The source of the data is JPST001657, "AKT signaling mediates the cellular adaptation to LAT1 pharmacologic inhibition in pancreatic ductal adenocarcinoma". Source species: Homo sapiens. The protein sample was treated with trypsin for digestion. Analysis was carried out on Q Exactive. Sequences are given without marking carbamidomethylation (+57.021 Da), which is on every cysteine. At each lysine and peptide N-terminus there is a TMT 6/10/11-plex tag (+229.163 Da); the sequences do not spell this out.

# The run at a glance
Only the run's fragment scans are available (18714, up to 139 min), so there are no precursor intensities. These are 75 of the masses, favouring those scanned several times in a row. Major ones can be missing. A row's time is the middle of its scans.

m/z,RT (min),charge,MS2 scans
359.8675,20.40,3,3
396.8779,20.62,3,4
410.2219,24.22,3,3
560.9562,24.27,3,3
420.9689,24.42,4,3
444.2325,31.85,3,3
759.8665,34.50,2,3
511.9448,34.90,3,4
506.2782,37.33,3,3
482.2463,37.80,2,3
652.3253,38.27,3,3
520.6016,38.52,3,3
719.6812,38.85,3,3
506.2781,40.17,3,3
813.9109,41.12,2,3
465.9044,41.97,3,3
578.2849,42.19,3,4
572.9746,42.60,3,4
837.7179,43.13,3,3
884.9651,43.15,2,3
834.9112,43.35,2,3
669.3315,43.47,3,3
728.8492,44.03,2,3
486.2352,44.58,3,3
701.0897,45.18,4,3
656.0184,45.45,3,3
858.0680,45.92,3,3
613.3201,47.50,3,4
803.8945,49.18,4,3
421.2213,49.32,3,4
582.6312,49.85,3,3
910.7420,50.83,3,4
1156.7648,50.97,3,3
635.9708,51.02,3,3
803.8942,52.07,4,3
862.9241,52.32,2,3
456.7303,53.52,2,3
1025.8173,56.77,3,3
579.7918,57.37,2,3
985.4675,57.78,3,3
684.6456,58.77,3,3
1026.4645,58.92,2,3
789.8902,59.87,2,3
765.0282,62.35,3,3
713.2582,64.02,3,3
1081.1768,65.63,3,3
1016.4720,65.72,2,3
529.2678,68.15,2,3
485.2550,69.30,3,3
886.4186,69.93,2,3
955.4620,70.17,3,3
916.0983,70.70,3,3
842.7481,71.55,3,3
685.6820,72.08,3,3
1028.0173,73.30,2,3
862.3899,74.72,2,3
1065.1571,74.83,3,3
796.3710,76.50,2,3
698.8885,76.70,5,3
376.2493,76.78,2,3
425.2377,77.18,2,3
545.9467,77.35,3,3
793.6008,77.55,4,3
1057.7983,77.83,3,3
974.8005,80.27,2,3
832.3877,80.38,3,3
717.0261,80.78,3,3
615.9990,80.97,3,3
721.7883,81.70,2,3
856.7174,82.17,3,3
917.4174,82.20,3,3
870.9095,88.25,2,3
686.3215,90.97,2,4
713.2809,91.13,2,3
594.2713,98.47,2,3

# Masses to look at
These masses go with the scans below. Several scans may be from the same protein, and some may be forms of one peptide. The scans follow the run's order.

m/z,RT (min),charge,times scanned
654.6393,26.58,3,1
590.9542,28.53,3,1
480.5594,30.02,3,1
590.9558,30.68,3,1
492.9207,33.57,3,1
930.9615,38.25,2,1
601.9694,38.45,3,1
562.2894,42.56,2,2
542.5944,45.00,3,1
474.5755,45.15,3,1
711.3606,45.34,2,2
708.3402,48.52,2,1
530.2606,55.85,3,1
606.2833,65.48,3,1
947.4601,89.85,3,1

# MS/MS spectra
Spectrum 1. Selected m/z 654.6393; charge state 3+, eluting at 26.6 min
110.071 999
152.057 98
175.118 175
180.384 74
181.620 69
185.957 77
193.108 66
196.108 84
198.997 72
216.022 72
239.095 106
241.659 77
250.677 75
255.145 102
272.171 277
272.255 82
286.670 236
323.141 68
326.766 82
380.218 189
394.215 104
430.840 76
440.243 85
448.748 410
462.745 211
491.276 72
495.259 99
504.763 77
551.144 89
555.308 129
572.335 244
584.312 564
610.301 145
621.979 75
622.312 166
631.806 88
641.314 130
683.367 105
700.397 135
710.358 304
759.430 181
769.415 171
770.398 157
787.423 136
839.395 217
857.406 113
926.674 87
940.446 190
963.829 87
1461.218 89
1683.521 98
Ions assigned: 110.07 (imm. H) | 175.12 (y1) | 255.15 (y2-17) | 272.17 (y2) | 286.67 (b3^2) | 394.22 (b6^2) | 462.75 (b7^2) | 555.31 (b3-17) | 572.34 (b3) | 584.31 (y5) | 621.98 (p-98^3) | 622.31 (p-98^3 isotope) | 683.37 (b5-17) | 700.40 (b5) | 710.36 (y7-98) | 759.43 (a6) | 769.42 (b6-18) | 770.40 (b6-17) | 787.42 (b6) | 839.40 (y8-98) | 940.45 (y9-98)
Candidate: RADAGSHTEGS[Phospho]PSQPR
Probability correct: 98%

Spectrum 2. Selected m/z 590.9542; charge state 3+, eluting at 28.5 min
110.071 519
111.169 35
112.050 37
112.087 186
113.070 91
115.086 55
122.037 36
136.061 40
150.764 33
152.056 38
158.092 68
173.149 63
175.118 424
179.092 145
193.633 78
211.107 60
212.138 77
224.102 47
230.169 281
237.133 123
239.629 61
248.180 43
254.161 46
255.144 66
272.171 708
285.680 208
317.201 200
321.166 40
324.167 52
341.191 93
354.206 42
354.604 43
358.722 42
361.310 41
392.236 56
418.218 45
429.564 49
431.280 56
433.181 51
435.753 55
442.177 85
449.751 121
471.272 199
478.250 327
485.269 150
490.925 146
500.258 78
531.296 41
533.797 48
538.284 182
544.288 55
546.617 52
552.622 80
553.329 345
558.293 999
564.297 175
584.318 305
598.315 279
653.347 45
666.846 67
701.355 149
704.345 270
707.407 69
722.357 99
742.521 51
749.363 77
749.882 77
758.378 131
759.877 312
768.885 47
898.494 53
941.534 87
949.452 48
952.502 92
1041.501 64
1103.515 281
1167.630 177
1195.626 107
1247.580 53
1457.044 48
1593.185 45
Ions assigned: 110.07 (imm. H) | 112.09 (imm. R-17) | 158.09 (y1-17) | 175.12 (y1) | 230.17 (tag ion) | 239.63 (y4-98^2) | 254.16 (y2-18) | 255.14 (y2-17) | 272.17 (y2) | 285.68 (b3^2) | 317.20 (b1) | 341.19 (y3-98) | 354.21 (b5-17^2) | 449.75 (b7^2) | 478.25 (y4-98) | 485.27 (b8^2) | 533.80 (b9^2) | 553.33 (b3-17) | 558.29 (p-98^3) | 598.32 (b10^2) | 666.85 (b11^2) | 701.36 (b12-98^2) | 704.35 (y6-98) | 707.41 (b5-17) | 749.88 (b13-98^2) | 898.49 (b7) | 949.45 (y9-98) | 952.50 (b8-17) | 1103.52 (y11-98) | 1167.63 (a10) | 1195.63 (b10)
Candidate: SPRPGSSAPEHS[Phospho]PR
Probability correct: 99%

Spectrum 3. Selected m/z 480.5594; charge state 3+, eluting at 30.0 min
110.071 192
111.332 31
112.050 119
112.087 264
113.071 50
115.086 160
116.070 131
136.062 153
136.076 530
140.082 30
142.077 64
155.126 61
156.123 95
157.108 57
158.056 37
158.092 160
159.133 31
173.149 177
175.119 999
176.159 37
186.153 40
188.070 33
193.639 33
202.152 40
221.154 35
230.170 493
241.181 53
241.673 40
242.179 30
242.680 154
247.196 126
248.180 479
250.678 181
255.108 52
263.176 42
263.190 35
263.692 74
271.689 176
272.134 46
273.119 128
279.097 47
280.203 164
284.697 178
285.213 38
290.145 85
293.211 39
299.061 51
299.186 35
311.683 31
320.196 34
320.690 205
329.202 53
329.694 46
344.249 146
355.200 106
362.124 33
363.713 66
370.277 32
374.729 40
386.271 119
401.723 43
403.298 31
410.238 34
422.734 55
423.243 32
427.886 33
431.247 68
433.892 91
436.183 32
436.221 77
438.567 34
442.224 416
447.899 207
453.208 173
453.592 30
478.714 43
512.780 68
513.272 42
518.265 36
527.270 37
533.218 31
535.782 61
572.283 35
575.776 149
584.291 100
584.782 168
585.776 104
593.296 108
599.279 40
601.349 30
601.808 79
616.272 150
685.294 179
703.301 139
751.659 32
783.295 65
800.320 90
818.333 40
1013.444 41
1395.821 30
Ions assigned: 112.09 (imm. R-17) | 136.08 (imm. Y) | 157.11 (y1-18) | 158.09 (y1-17) | 175.12 (y1) | 193.64 (b1^2) | 230.17 (tag ion) | 263.18 (b2-17^2) | 271.69 (b2^2) | 272.13 (y2-18) | 273.12 (y2-17) | 290.15 (y2) | 320.20 (b3-18^2) | 320.69 (b3-17^2) | 329.20 (b3^2) | 363.71 (b4-98^2) | 386.27 (b1) | 436.18 (y3-17) | 447.90 (p-98^3) | 453.21 (y3) | 478.71 (y7-98^2) | 584.29 (b7-98^2) | 616.27 (y4) | 685.29 (y5-98) | 800.32 (y6-98)
Candidate: RRDS[Phospho]YYDR
Probability correct: 99%

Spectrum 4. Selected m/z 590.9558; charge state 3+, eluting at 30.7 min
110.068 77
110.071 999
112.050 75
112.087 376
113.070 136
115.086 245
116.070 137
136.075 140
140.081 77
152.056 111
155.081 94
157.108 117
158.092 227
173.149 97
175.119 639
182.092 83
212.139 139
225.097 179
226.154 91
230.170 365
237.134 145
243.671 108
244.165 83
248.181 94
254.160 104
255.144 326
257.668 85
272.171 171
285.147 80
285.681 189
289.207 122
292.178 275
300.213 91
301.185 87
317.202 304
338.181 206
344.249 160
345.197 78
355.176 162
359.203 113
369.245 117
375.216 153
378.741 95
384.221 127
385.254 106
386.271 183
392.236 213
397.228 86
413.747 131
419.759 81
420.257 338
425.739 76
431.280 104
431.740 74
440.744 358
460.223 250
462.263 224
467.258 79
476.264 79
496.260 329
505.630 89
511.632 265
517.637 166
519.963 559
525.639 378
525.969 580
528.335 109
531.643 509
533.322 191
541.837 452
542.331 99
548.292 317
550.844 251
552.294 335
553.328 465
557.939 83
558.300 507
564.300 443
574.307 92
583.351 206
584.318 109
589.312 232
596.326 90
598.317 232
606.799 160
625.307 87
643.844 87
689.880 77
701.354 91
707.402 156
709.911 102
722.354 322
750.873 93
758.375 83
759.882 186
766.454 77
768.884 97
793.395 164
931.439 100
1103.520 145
Same precursor as scan 2, but 2 min later. A modification may sit on another residue here, which would move the fragments between the two sites. Recurring here: that scan's b1, b3^2, y1 and y2.
Ions assigned: 110.07 (imm. H) | 112.09 (imm. R-17) | 157.11 (y1-18) | 158.09 (y1-17) | 175.12 (y1) | 230.17 (tag ion) | 254.16 (y2-18) | 255.14 (y2-17) | 272.17 (y2) | 285.68 (b3^2) | 289.21 (a1) | 317.20 (b1) | 359.20 (y3) | 397.23 (b6-18^2) | 440.74 (b7-98^2) | 476.26 (b8-98^2) | 496.26 (y4) | 553.33 (b3-17) | 558.30 (p-98^3) | 589.31 (b10-98^2) | 625.31 (y5) | 701.35 (b12-98^2) | 707.40 (b5-17) | 722.35 (y6) | 793.40 (y7) | 1103.52 (y11-98)
Candidate: SPRPGSS[Phospho]APEHSPR
Probability correct: 55%
Next best: SPRPGS[Phospho]SAPEHSPR (45%)

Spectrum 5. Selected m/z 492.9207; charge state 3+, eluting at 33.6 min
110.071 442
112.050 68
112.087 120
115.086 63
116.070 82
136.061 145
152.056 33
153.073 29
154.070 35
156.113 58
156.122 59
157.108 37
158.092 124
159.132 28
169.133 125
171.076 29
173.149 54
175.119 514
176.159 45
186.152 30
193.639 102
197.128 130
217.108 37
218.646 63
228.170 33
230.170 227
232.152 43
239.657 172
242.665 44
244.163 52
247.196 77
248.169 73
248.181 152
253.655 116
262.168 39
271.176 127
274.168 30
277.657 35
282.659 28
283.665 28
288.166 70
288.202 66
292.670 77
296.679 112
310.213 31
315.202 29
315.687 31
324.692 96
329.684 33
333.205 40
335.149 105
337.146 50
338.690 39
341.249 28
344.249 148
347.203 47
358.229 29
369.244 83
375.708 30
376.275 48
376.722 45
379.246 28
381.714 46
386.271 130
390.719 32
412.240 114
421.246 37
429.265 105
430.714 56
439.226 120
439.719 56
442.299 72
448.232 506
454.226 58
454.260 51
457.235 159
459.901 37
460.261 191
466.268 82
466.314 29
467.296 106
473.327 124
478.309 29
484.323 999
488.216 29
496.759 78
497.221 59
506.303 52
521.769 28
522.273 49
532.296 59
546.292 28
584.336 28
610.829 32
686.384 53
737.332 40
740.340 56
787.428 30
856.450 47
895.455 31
Ions assigned: 110.07 (imm. H) | 112.09 (imm. R-17) | 157.11 (y1-18) | 158.09 (y1-17) | 169.13 (internal-PV-28) | 175.12 (y1) | 193.64 (b1^2) | 197.13 (internal-PV) | 230.17 (tag ion) | 242.67 (y4^2) | 253.66 (b2-17^2) | 262.17 (b2^2) | 271.18 (y2-17) | 288.20 (y2) | 296.68 (b3-98^2) | 310.21 (internal-PVL) | 347.20 (b4-98^2) | 386.27 (b1) | 390.72 (b5-98^2) | 448.23 (b6-98^2) | 460.26 (p-98^3) | 466.31 (y4-18) | 467.30 (y4-17) | 484.32 (y4) | 488.22 (b6-18^2) | 496.76 (b7-98^2) | 497.22 (b6^2) | 506.30 (b2-17) | 546.29 (b8-98^2) | 686.38 (y6) | 787.43 (y7) | 856.45 (y8-98) | 895.46 (b6-98)
Candidate: RHS[Phospho]TSDPVLR
Probability correct: 98%

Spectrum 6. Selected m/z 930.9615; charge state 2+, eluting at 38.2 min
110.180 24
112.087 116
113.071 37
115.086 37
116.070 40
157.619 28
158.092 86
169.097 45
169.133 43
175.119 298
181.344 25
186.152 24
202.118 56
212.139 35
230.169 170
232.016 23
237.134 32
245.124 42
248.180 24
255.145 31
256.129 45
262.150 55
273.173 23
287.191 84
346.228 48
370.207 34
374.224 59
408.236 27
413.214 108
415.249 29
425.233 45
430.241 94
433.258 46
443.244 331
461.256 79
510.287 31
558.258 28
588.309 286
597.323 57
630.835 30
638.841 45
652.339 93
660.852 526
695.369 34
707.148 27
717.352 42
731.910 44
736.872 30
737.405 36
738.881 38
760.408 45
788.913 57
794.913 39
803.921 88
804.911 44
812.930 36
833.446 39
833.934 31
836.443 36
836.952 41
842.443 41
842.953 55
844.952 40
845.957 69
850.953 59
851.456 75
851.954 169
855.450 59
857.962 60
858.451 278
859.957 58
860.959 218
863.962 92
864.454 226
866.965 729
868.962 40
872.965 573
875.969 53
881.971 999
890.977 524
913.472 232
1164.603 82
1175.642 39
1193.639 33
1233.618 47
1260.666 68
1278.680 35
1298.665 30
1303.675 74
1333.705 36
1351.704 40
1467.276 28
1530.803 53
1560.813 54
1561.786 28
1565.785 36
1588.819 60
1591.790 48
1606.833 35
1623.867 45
Ions assigned: 112.09 (imm. R-17) | 158.09 (y1-17) | 175.12 (y1) | 230.17 (tag ion) | 245.12 (y2-17) | 256.13 (internal-GTP) | 262.15 (y2) | 287.19 (b1) | 346.23 (a2) | 374.22 (b2) | 408.24 (internal-PGPR) | 413.21 (y4-17) | 430.24 (y4) | 443.24 (b3-98) | 588.31 (y6) | 597.32 (b5-98) | 652.34 (y13-17^2) | 660.85 (y13^2) | 695.37 (y14-98^2) | 717.35 (y7) | 738.88 (y15-98^2) | 794.91 (b15-98^2) | 881.97 (p-98^2) | 913.47 (y9) | 1175.64 (b10-98) | 1303.68 (y13-17) | 1333.71 (b12-98) | 1588.82 (b15-98)
Candidate: GSS[Phospho]PGPRPVEGTPASR
Probability correct: 99%

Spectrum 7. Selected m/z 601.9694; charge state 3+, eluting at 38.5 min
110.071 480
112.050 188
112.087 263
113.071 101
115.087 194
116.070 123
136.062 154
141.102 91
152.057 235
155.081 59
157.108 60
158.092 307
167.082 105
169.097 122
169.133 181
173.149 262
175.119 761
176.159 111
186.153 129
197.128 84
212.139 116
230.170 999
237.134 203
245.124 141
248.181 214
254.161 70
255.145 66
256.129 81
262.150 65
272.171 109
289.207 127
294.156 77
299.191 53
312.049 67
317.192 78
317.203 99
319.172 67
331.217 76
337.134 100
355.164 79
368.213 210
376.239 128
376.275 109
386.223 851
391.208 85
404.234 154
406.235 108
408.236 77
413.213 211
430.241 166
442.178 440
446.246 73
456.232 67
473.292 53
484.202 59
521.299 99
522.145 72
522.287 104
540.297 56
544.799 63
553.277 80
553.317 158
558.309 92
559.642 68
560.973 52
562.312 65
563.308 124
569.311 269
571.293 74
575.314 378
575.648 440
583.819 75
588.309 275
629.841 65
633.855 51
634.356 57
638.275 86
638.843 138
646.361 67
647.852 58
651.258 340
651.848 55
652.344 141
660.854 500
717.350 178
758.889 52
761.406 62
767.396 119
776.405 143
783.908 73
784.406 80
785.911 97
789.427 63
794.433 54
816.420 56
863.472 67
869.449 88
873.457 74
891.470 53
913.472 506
Against scan 6, the neutral mass is about 57.02 Da lighter. Recurring here: scan 6's y1, y2, y4, y6, y7, y9 and y13^2. Shifted by that mass: scan 6's b2 to 317.20 (b1 here).
Ions assigned: 112.09 (imm. R-17) | 157.11 (y1-18) | 158.09 (y1-17) | 175.12 (y1) | 230.17 (tag ion) | 245.12 (y2-17) | 256.13 (internal-GTP) | 262.15 (y2) | 289.21 (a1) | 317.20 (b1) | 386.22 (b2-98) | 408.24 (internal-PGPR) | 413.21 (y4-17) | 430.24 (y4) | 484.20 (b2) | 540.30 (b4-98) | 569.31 (p-98^3) | 583.82 (y11^2) | 588.31 (y6) | 638.28 (b4) | 638.84 (b11-98^2) | 651.85 (y13-18^2) | 652.34 (y13-17^2) | 660.85 (y13^2) | 717.35 (y7) | 816.42 (y8) | 913.47 (y9)
Candidate: SS[Phospho]PGPRPVEGTPASR
Probability correct: 98%

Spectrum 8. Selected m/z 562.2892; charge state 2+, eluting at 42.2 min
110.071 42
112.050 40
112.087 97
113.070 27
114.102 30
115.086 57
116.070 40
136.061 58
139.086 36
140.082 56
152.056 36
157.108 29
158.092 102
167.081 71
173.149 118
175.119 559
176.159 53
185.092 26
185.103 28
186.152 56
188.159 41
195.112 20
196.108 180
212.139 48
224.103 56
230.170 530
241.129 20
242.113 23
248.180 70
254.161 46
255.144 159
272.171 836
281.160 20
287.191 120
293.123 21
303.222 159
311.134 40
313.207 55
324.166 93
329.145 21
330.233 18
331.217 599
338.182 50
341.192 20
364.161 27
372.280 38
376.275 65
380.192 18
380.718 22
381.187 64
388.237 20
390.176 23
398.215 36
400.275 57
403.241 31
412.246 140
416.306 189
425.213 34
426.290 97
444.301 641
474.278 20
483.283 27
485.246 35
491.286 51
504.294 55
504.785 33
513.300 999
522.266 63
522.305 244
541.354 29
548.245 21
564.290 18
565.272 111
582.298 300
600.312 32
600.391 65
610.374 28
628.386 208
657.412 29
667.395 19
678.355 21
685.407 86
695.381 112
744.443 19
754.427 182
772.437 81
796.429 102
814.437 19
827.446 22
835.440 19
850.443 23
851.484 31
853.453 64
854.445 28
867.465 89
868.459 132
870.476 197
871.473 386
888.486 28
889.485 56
Ions assigned: 112.09 (imm. R-17) | 157.11 (y1-18) | 158.09 (y1-17) | 167.08 (internal-PS-18) | 175.12 (y1) | 185.09 (internal-PS) | 224.10 (internal-PSG-18) | 230.17 (tag ion) | 242.11 (internal-PSG) | 254.16 (y2-18) | 255.14 (y2-17) | 272.17 (y2) | 303.22 (a1) | 331.22 (b1) | 341.19 (y3-98) | 398.22 (y4-98) | 416.31 (a2) | 426.29 (b2-18) | 444.30 (b2) | 485.25 (y5-98) | 513.30 (p-98^2) | 541.35 (b3) | 582.30 (y6-98) | 600.39 (a4) | 610.37 (b4-18) | 628.39 (b4) | 657.41 (a5) | 667.40 (b5-18) | 685.41 (b5) | 695.38 (y7-98) | 754.43 (b6-98) | 851.48 (b7-98)
Candidate: TLPSGS[Phospho]PR
Probability correct: 99%

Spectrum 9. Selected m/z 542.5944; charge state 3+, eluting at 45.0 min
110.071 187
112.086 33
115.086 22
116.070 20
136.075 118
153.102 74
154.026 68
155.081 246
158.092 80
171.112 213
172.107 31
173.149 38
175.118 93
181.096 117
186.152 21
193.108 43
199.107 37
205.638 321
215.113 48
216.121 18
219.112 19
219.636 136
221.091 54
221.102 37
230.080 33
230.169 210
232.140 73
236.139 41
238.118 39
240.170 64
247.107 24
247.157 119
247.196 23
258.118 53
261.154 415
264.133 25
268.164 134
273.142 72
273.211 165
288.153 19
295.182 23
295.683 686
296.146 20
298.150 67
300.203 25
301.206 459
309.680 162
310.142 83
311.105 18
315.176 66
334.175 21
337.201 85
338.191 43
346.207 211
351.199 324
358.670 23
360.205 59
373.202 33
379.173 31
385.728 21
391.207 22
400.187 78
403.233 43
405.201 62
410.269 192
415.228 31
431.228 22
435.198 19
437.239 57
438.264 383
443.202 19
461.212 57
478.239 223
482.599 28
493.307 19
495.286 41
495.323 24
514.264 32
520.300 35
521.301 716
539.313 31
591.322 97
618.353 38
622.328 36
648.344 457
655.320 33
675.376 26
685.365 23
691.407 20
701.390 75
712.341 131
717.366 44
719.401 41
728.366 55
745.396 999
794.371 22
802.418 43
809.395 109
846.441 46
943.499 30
Ions assigned: 110.07 (imm. H) | 112.09 (imm. R-17) | 136.08 (imm. Y) | 158.09 (y1-17) | 175.12 (y1) | 215.11 (y2-17) | 219.64 (b2^2) | 230.17 (tag ion) | 232.14 (y2) | 261.15 (b3-98^2) | 268.16 (internal-PGI) | 273.21 (a1) | 301.21 (b1) | 309.68 (b4-98^2) | 310.14 (b3^2) | 315.18 (y3-64) | 334.18 (internal-GIY) | 358.67 (b4^2) | 360.21 (b5-98^2) | 373.20 (y7-64^2) | 379.17 (y3) | 400.19 (b5-18^2) | 405.20 (y7^2) | 410.27 (a2) | 431.23 (internal-PGIY) | 437.24 (b7-98^2) | 438.26 (b2) | 478.24 (y4-64) | 521.30 (b3-98) | 591.32 (y5-64) | 618.35 (b4-98) | 648.34 (y6-64) | 655.32 (y5) | 712.34 (y6) | 719.40 (b5-98) | 745.40 (y7-64) | 809.40 (y7) | 846.44 (y8-64) | 943.50 (y9-64)
Candidate: AHT[Phospho]PTPGIYM[Oxidation]GR
Probability correct: 99%

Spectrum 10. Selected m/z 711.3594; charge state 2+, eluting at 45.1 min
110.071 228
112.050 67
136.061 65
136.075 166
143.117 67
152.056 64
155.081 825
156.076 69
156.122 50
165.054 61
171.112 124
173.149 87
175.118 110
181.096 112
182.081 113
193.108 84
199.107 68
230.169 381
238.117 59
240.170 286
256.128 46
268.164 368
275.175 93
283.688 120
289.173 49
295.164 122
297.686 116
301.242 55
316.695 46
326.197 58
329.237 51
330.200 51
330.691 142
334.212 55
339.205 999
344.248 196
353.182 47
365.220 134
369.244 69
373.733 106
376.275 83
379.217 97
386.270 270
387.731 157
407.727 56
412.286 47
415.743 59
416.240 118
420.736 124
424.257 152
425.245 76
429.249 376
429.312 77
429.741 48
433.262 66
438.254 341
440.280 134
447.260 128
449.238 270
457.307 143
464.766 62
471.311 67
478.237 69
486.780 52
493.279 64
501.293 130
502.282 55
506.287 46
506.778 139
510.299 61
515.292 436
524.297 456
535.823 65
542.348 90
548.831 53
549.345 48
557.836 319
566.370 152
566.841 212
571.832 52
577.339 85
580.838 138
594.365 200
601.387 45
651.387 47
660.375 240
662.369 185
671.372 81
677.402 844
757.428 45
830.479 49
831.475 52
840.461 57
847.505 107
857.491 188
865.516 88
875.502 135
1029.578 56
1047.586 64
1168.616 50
Ions assigned: 110.07 (imm. H) | 136.08 (imm. Y) | 182.08 (y1) | 230.17 (tag ion) | 238.12 (internal-TPG-18) | 256.13 (internal-TPG) | 268.16 (internal-PGI) | 295.16 (y2) | 353.18 (internal-PTPG) | 386.27 (b1) | 387.73 (b5-98^2) | 429.31 (a2) | 438.25 (b6-98^2) | 440.28 (b2-17) | 449.24 (y4) | 457.31 (b2) | 478.24 (b6-18^2) | 486.78 (b7-98^2) | 515.29 (b8-98^2) | 566.37 (a3) | 571.83 (b9-98^2) | 577.34 (b3-17) | 594.37 (b3) | 662.37 (p-98^2) | 677.40 (b4-98) | 875.50 (b6-98) | 1029.58 (b8-98)
Candidate: RAHT[Phospho]PTPGIY
Probability correct: 99%

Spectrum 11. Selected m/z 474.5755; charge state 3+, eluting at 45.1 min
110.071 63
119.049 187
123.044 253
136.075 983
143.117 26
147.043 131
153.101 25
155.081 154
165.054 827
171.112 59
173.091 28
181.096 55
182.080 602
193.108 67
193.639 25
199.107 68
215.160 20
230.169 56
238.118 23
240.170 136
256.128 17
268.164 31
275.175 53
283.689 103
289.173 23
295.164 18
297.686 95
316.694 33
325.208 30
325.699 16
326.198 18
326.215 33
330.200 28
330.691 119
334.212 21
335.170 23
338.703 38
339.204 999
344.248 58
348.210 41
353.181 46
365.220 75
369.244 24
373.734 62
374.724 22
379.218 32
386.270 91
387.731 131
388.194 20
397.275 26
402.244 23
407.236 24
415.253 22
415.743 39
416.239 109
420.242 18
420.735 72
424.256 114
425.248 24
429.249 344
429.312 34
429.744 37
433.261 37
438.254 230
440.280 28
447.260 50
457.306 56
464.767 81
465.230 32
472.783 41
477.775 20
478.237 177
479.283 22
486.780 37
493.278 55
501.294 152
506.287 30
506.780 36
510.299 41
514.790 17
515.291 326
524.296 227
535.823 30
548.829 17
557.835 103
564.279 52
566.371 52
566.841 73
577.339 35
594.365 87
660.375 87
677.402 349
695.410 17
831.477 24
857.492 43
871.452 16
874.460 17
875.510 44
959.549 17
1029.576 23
The same neutral mass as scan 10, in a different charge state and at about the same time. Shared peaks include scan 10's b1, b2, b3, y1 and y2.
Ions assigned: 110.07 (imm. H) | 136.08 (imm. Y) | 143.12 (internal-GI-28) | 155.08 (internal-PG) | 171.11 (internal-GI) | 181.10 (internal-PT-18) | 182.08 (y1) | 193.64 (b1^2) | 199.11 (internal-PT) | 230.17 (tag ion) | 238.12 (internal-TPG-18) | 256.13 (internal-TPG) | 268.16 (internal-PGI) | 289.17 (b3-17^2) | 295.16 (y2) | 297.69 (b3^2) | 339.20 (b4-98^2) | 353.18 (internal-PTPG) | 386.27 (b1) | 387.73 (b5-98^2) | 388.19 (b4^2) | 429.31 (a2) | 438.25 (b6-98^2) | 440.28 (b2-17) | 457.31 (b2) | 478.24 (b6-18^2) | 486.78 (b7-98^2) | 515.29 (b8-98^2) | 564.28 (b8^2) | 566.37 (a3) | 577.34 (b3-17) | 594.37 (b3) | 677.40 (b4-98) | 1029.58 (b8-98)
Candidate: RAHT[Phospho]PTPGIY
Probability correct: 90%

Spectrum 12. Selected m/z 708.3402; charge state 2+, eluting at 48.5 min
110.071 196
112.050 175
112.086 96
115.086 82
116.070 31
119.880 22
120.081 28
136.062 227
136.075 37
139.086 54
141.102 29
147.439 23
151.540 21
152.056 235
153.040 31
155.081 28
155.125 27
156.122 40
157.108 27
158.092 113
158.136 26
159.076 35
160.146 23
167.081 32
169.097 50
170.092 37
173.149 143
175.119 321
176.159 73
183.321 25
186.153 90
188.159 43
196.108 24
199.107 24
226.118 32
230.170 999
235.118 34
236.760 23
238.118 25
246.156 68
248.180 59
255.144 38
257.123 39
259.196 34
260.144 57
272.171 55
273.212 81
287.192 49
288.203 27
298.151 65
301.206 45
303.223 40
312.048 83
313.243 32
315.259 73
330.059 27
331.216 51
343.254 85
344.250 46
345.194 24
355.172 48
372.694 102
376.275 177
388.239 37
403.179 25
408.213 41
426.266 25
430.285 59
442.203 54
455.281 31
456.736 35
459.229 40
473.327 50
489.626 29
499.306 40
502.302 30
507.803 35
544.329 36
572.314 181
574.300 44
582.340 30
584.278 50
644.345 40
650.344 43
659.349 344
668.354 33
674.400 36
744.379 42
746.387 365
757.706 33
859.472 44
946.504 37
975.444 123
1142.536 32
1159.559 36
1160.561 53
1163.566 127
Ions assigned: 112.09 (imm. R-17) | 157.11 (y1-18) | 158.09 (y1-17) | 175.12 (y1) | 230.17 (tag ion) | 246.16 (y2) | 315.26 (a1) | 343.25 (b1) | 403.18 (internal-SDLS) | 430.29 (b2) | 459.23 (y5-98) | 544.33 (b3) | 572.31 (y6-98) | 659.35 (p-98^2) | 746.39 (b5) | 859.47 (b6) | 946.50 (b7) | 975.44 (y10-98)
Candidate: ISNSDLSGS[Phospho]AR
Probability correct: 55%
Next best: ISNSDLS[Phospho]GSAR (45%)

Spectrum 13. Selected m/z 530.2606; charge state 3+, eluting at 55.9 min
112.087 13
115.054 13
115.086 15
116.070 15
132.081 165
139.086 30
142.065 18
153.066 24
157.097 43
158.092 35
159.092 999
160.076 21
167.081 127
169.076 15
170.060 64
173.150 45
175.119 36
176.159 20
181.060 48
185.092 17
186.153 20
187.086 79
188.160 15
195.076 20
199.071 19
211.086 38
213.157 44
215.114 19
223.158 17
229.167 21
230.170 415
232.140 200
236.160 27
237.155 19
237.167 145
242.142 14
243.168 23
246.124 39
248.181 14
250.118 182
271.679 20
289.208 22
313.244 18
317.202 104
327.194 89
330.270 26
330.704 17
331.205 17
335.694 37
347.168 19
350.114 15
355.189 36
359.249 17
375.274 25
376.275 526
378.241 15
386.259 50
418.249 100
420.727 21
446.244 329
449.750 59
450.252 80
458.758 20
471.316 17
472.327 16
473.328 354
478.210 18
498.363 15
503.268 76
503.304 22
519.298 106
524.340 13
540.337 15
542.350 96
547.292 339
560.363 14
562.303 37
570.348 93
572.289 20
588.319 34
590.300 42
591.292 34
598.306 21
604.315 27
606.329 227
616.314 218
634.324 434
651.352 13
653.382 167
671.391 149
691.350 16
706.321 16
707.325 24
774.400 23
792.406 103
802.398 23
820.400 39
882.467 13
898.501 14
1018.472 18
Ions assigned: 159.09 (imm. W) | 230.17 (tag ion) | 237.17 (y2^2) | 271.68 (y3-98^2) | 289.21 (a1) | 317.20 (b1) | 359.25 (y1-17) | 376.28 (y1) | 418.25 (a2) | 446.24 (b2) | 473.33 (y2) | 519.30 (a3) | 542.35 (y3-98) | 547.29 (b3) | 606.33 (a4) | 616.31 (b4-18) | 634.32 (b4) | 671.39 (y4-98) | 792.41 (a5) | 802.40 (b5-18) | 820.40 (b5) | 1018.47 (b7-98)
Candidate: SETSWES[Phospho]PK
Probability correct: 99%

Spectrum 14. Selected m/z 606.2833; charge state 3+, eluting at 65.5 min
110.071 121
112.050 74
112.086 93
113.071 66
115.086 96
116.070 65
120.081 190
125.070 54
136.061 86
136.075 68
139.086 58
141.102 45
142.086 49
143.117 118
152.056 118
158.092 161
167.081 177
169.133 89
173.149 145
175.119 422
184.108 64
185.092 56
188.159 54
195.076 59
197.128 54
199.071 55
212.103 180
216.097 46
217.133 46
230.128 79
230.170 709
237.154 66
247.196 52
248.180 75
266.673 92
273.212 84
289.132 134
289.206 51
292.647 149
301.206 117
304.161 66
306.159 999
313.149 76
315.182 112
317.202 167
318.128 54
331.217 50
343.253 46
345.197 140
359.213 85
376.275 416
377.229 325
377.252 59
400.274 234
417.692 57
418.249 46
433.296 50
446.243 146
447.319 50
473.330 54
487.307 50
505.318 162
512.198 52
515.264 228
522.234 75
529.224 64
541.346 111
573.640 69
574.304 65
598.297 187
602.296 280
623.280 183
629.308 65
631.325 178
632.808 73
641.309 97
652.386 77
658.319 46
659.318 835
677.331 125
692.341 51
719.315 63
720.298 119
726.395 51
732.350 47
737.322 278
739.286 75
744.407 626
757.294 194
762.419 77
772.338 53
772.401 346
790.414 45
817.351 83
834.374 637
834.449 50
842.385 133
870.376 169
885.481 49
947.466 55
Ions assigned: 112.09 (imm. R-17) | 158.09 (y1-17) | 175.12 (y1) | 184.11 (internal-PN-28) | 212.10 (internal-PN) | 216.10 (internal-NT) | 230.17 (tag ion) | 289.13 (y2-17) | 289.21 (a1) | 306.16 (y2) | 313.15 (internal-PNT) | 317.20 (b1) | 318.13 (internal-TTD) | 417.69 (y7^2) | 418.25 (a2) | 446.24 (b2) | 515.26 (b3-98) | 522.23 (y4) | 529.22 (internal-PNTTD) | 602.30 (b4-98) | 623.28 (y5) | 659.32 (b5-98) | 719.32 (y6-18) | 720.30 (y6-17) | 737.32 (y6) | 739.29 (b5-18) | 757.29 (b5) | 772.40 (b6-98) | 817.35 (y7-17) | 834.37 (y7) | 842.39 (a6) | 870.38 (b6) | 885.48 (b7-98) | 947.47 (y8)
Candidate: SES[Phospho]SGILPNTTDMR
Probability correct: 90%
Next best: SESS[Phospho]GILPNTTDMR (5%)

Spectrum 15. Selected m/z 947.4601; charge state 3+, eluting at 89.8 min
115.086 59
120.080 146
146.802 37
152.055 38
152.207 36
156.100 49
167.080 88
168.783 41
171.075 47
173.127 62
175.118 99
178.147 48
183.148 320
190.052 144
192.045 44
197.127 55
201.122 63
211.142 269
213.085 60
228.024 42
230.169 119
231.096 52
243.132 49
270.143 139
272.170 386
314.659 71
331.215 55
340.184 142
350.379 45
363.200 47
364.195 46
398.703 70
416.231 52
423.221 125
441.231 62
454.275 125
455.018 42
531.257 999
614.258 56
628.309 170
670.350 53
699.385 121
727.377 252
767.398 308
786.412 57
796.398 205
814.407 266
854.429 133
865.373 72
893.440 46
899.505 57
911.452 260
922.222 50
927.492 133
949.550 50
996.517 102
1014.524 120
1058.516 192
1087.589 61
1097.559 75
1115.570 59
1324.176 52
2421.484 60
Ions assigned: 120.08 (imm. F) | 173.13 (internal-SL-28) | 175.12 (y1) | 183.15 (internal-PL-28) | 197.13 (internal-PV) | 201.12 (internal-SL) | 211.14 (internal-PL) | 213.09 (internal-DP) | 230.17 (tag ion) | 231.10 (internal-ET) | 243.13 (internal-LE) | 272.17 (y2) | 331.22 (a1) | 340.18 (internal-PLE) | 416.23 (b2) | 441.23 (internal-TPLE) | 454.28 (y4-98) | 531.26 (b3) | 628.31 (b4) | 670.35 (y6-98) | 699.39 (a5) | 727.38 (b5) | 767.40 (y7-98) | 786.41 (a6) | 796.40 (b6-18) | 814.41 (b6) | 854.43 (y8-98) | 865.37 (y7) | 911.45 (y9-98) | 927.49 (b7) | 996.52 (b8-18) | 1014.52 (b8) | 1058.52 (y10-98) | 1097.56 (b9-18) | 1115.57 (b9)
Candidate: EGDPVSLSTPLETEFGSPSELS[Phospho]PR
Probability correct: 90%

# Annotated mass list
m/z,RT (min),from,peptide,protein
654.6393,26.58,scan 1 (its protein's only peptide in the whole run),RADAGSHTEGS[Phospho]PSQPR,CASZ1 (rests on one peptide)
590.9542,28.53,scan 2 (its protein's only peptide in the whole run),SPRPGSSAPEHS[Phospho]PR,ULK1 (rests on one peptide)
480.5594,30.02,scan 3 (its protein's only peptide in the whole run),RRDS[Phospho]YYDR,TRA2A (rests on one peptide)
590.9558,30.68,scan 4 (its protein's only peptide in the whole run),SPRPGSS[Phospho]APEHSPR (site uncertain),ULK1 (rests on one peptide)
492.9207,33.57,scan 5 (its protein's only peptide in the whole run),RHS[Phospho]TSDPVLR,PTPDC1 (rests on one peptide)
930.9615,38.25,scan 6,GSS[Phospho]PGPRPVEGTPASR,CHAF1B
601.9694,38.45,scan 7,SS[Phospho]PGPRPVEGTPASR,CHAF1B
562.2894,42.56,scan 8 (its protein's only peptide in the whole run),TLPSGS[Phospho]PR,MYO9B (rests on one peptide)
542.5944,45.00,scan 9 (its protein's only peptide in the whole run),AHT[Phospho]PTPGIYM[Oxidation]GR,TRA2A (rests on one peptide)
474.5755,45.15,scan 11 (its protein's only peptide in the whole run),RAHT[Phospho]PTPGIY,TRA2A (rests on one peptide)
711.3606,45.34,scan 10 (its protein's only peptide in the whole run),RAHT[Phospho]PTPGIY,TRA2A (rests on one peptide)
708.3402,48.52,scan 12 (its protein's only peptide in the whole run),ISNSDLSGS[Phospho]AR (site uncertain),CUX1 (rests on one peptide)
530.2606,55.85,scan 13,SETSWES[Phospho]PK,MTDH
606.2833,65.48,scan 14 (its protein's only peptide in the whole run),SES[Phospho]SGILPNTTDMR (site uncertain),AKAP1 (rests on one peptide)
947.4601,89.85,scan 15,EGDPVSLSTPLETEFGSPSELS[Phospho]PR,WRAP53

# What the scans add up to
- Scans 3, 9, 10 and 11: 3 peptides of Transformer-2 protein homolog alpha (TRA2A, Q13595). These scans cover residues 199-211 and 233-240 of its 282 residues.
- Scans 6 and 7: 2 peptides of Chromatin assembly factor 1 subunit B (CHAF1B, Q13112). These scans cover residues 408-423 of its 559 residues.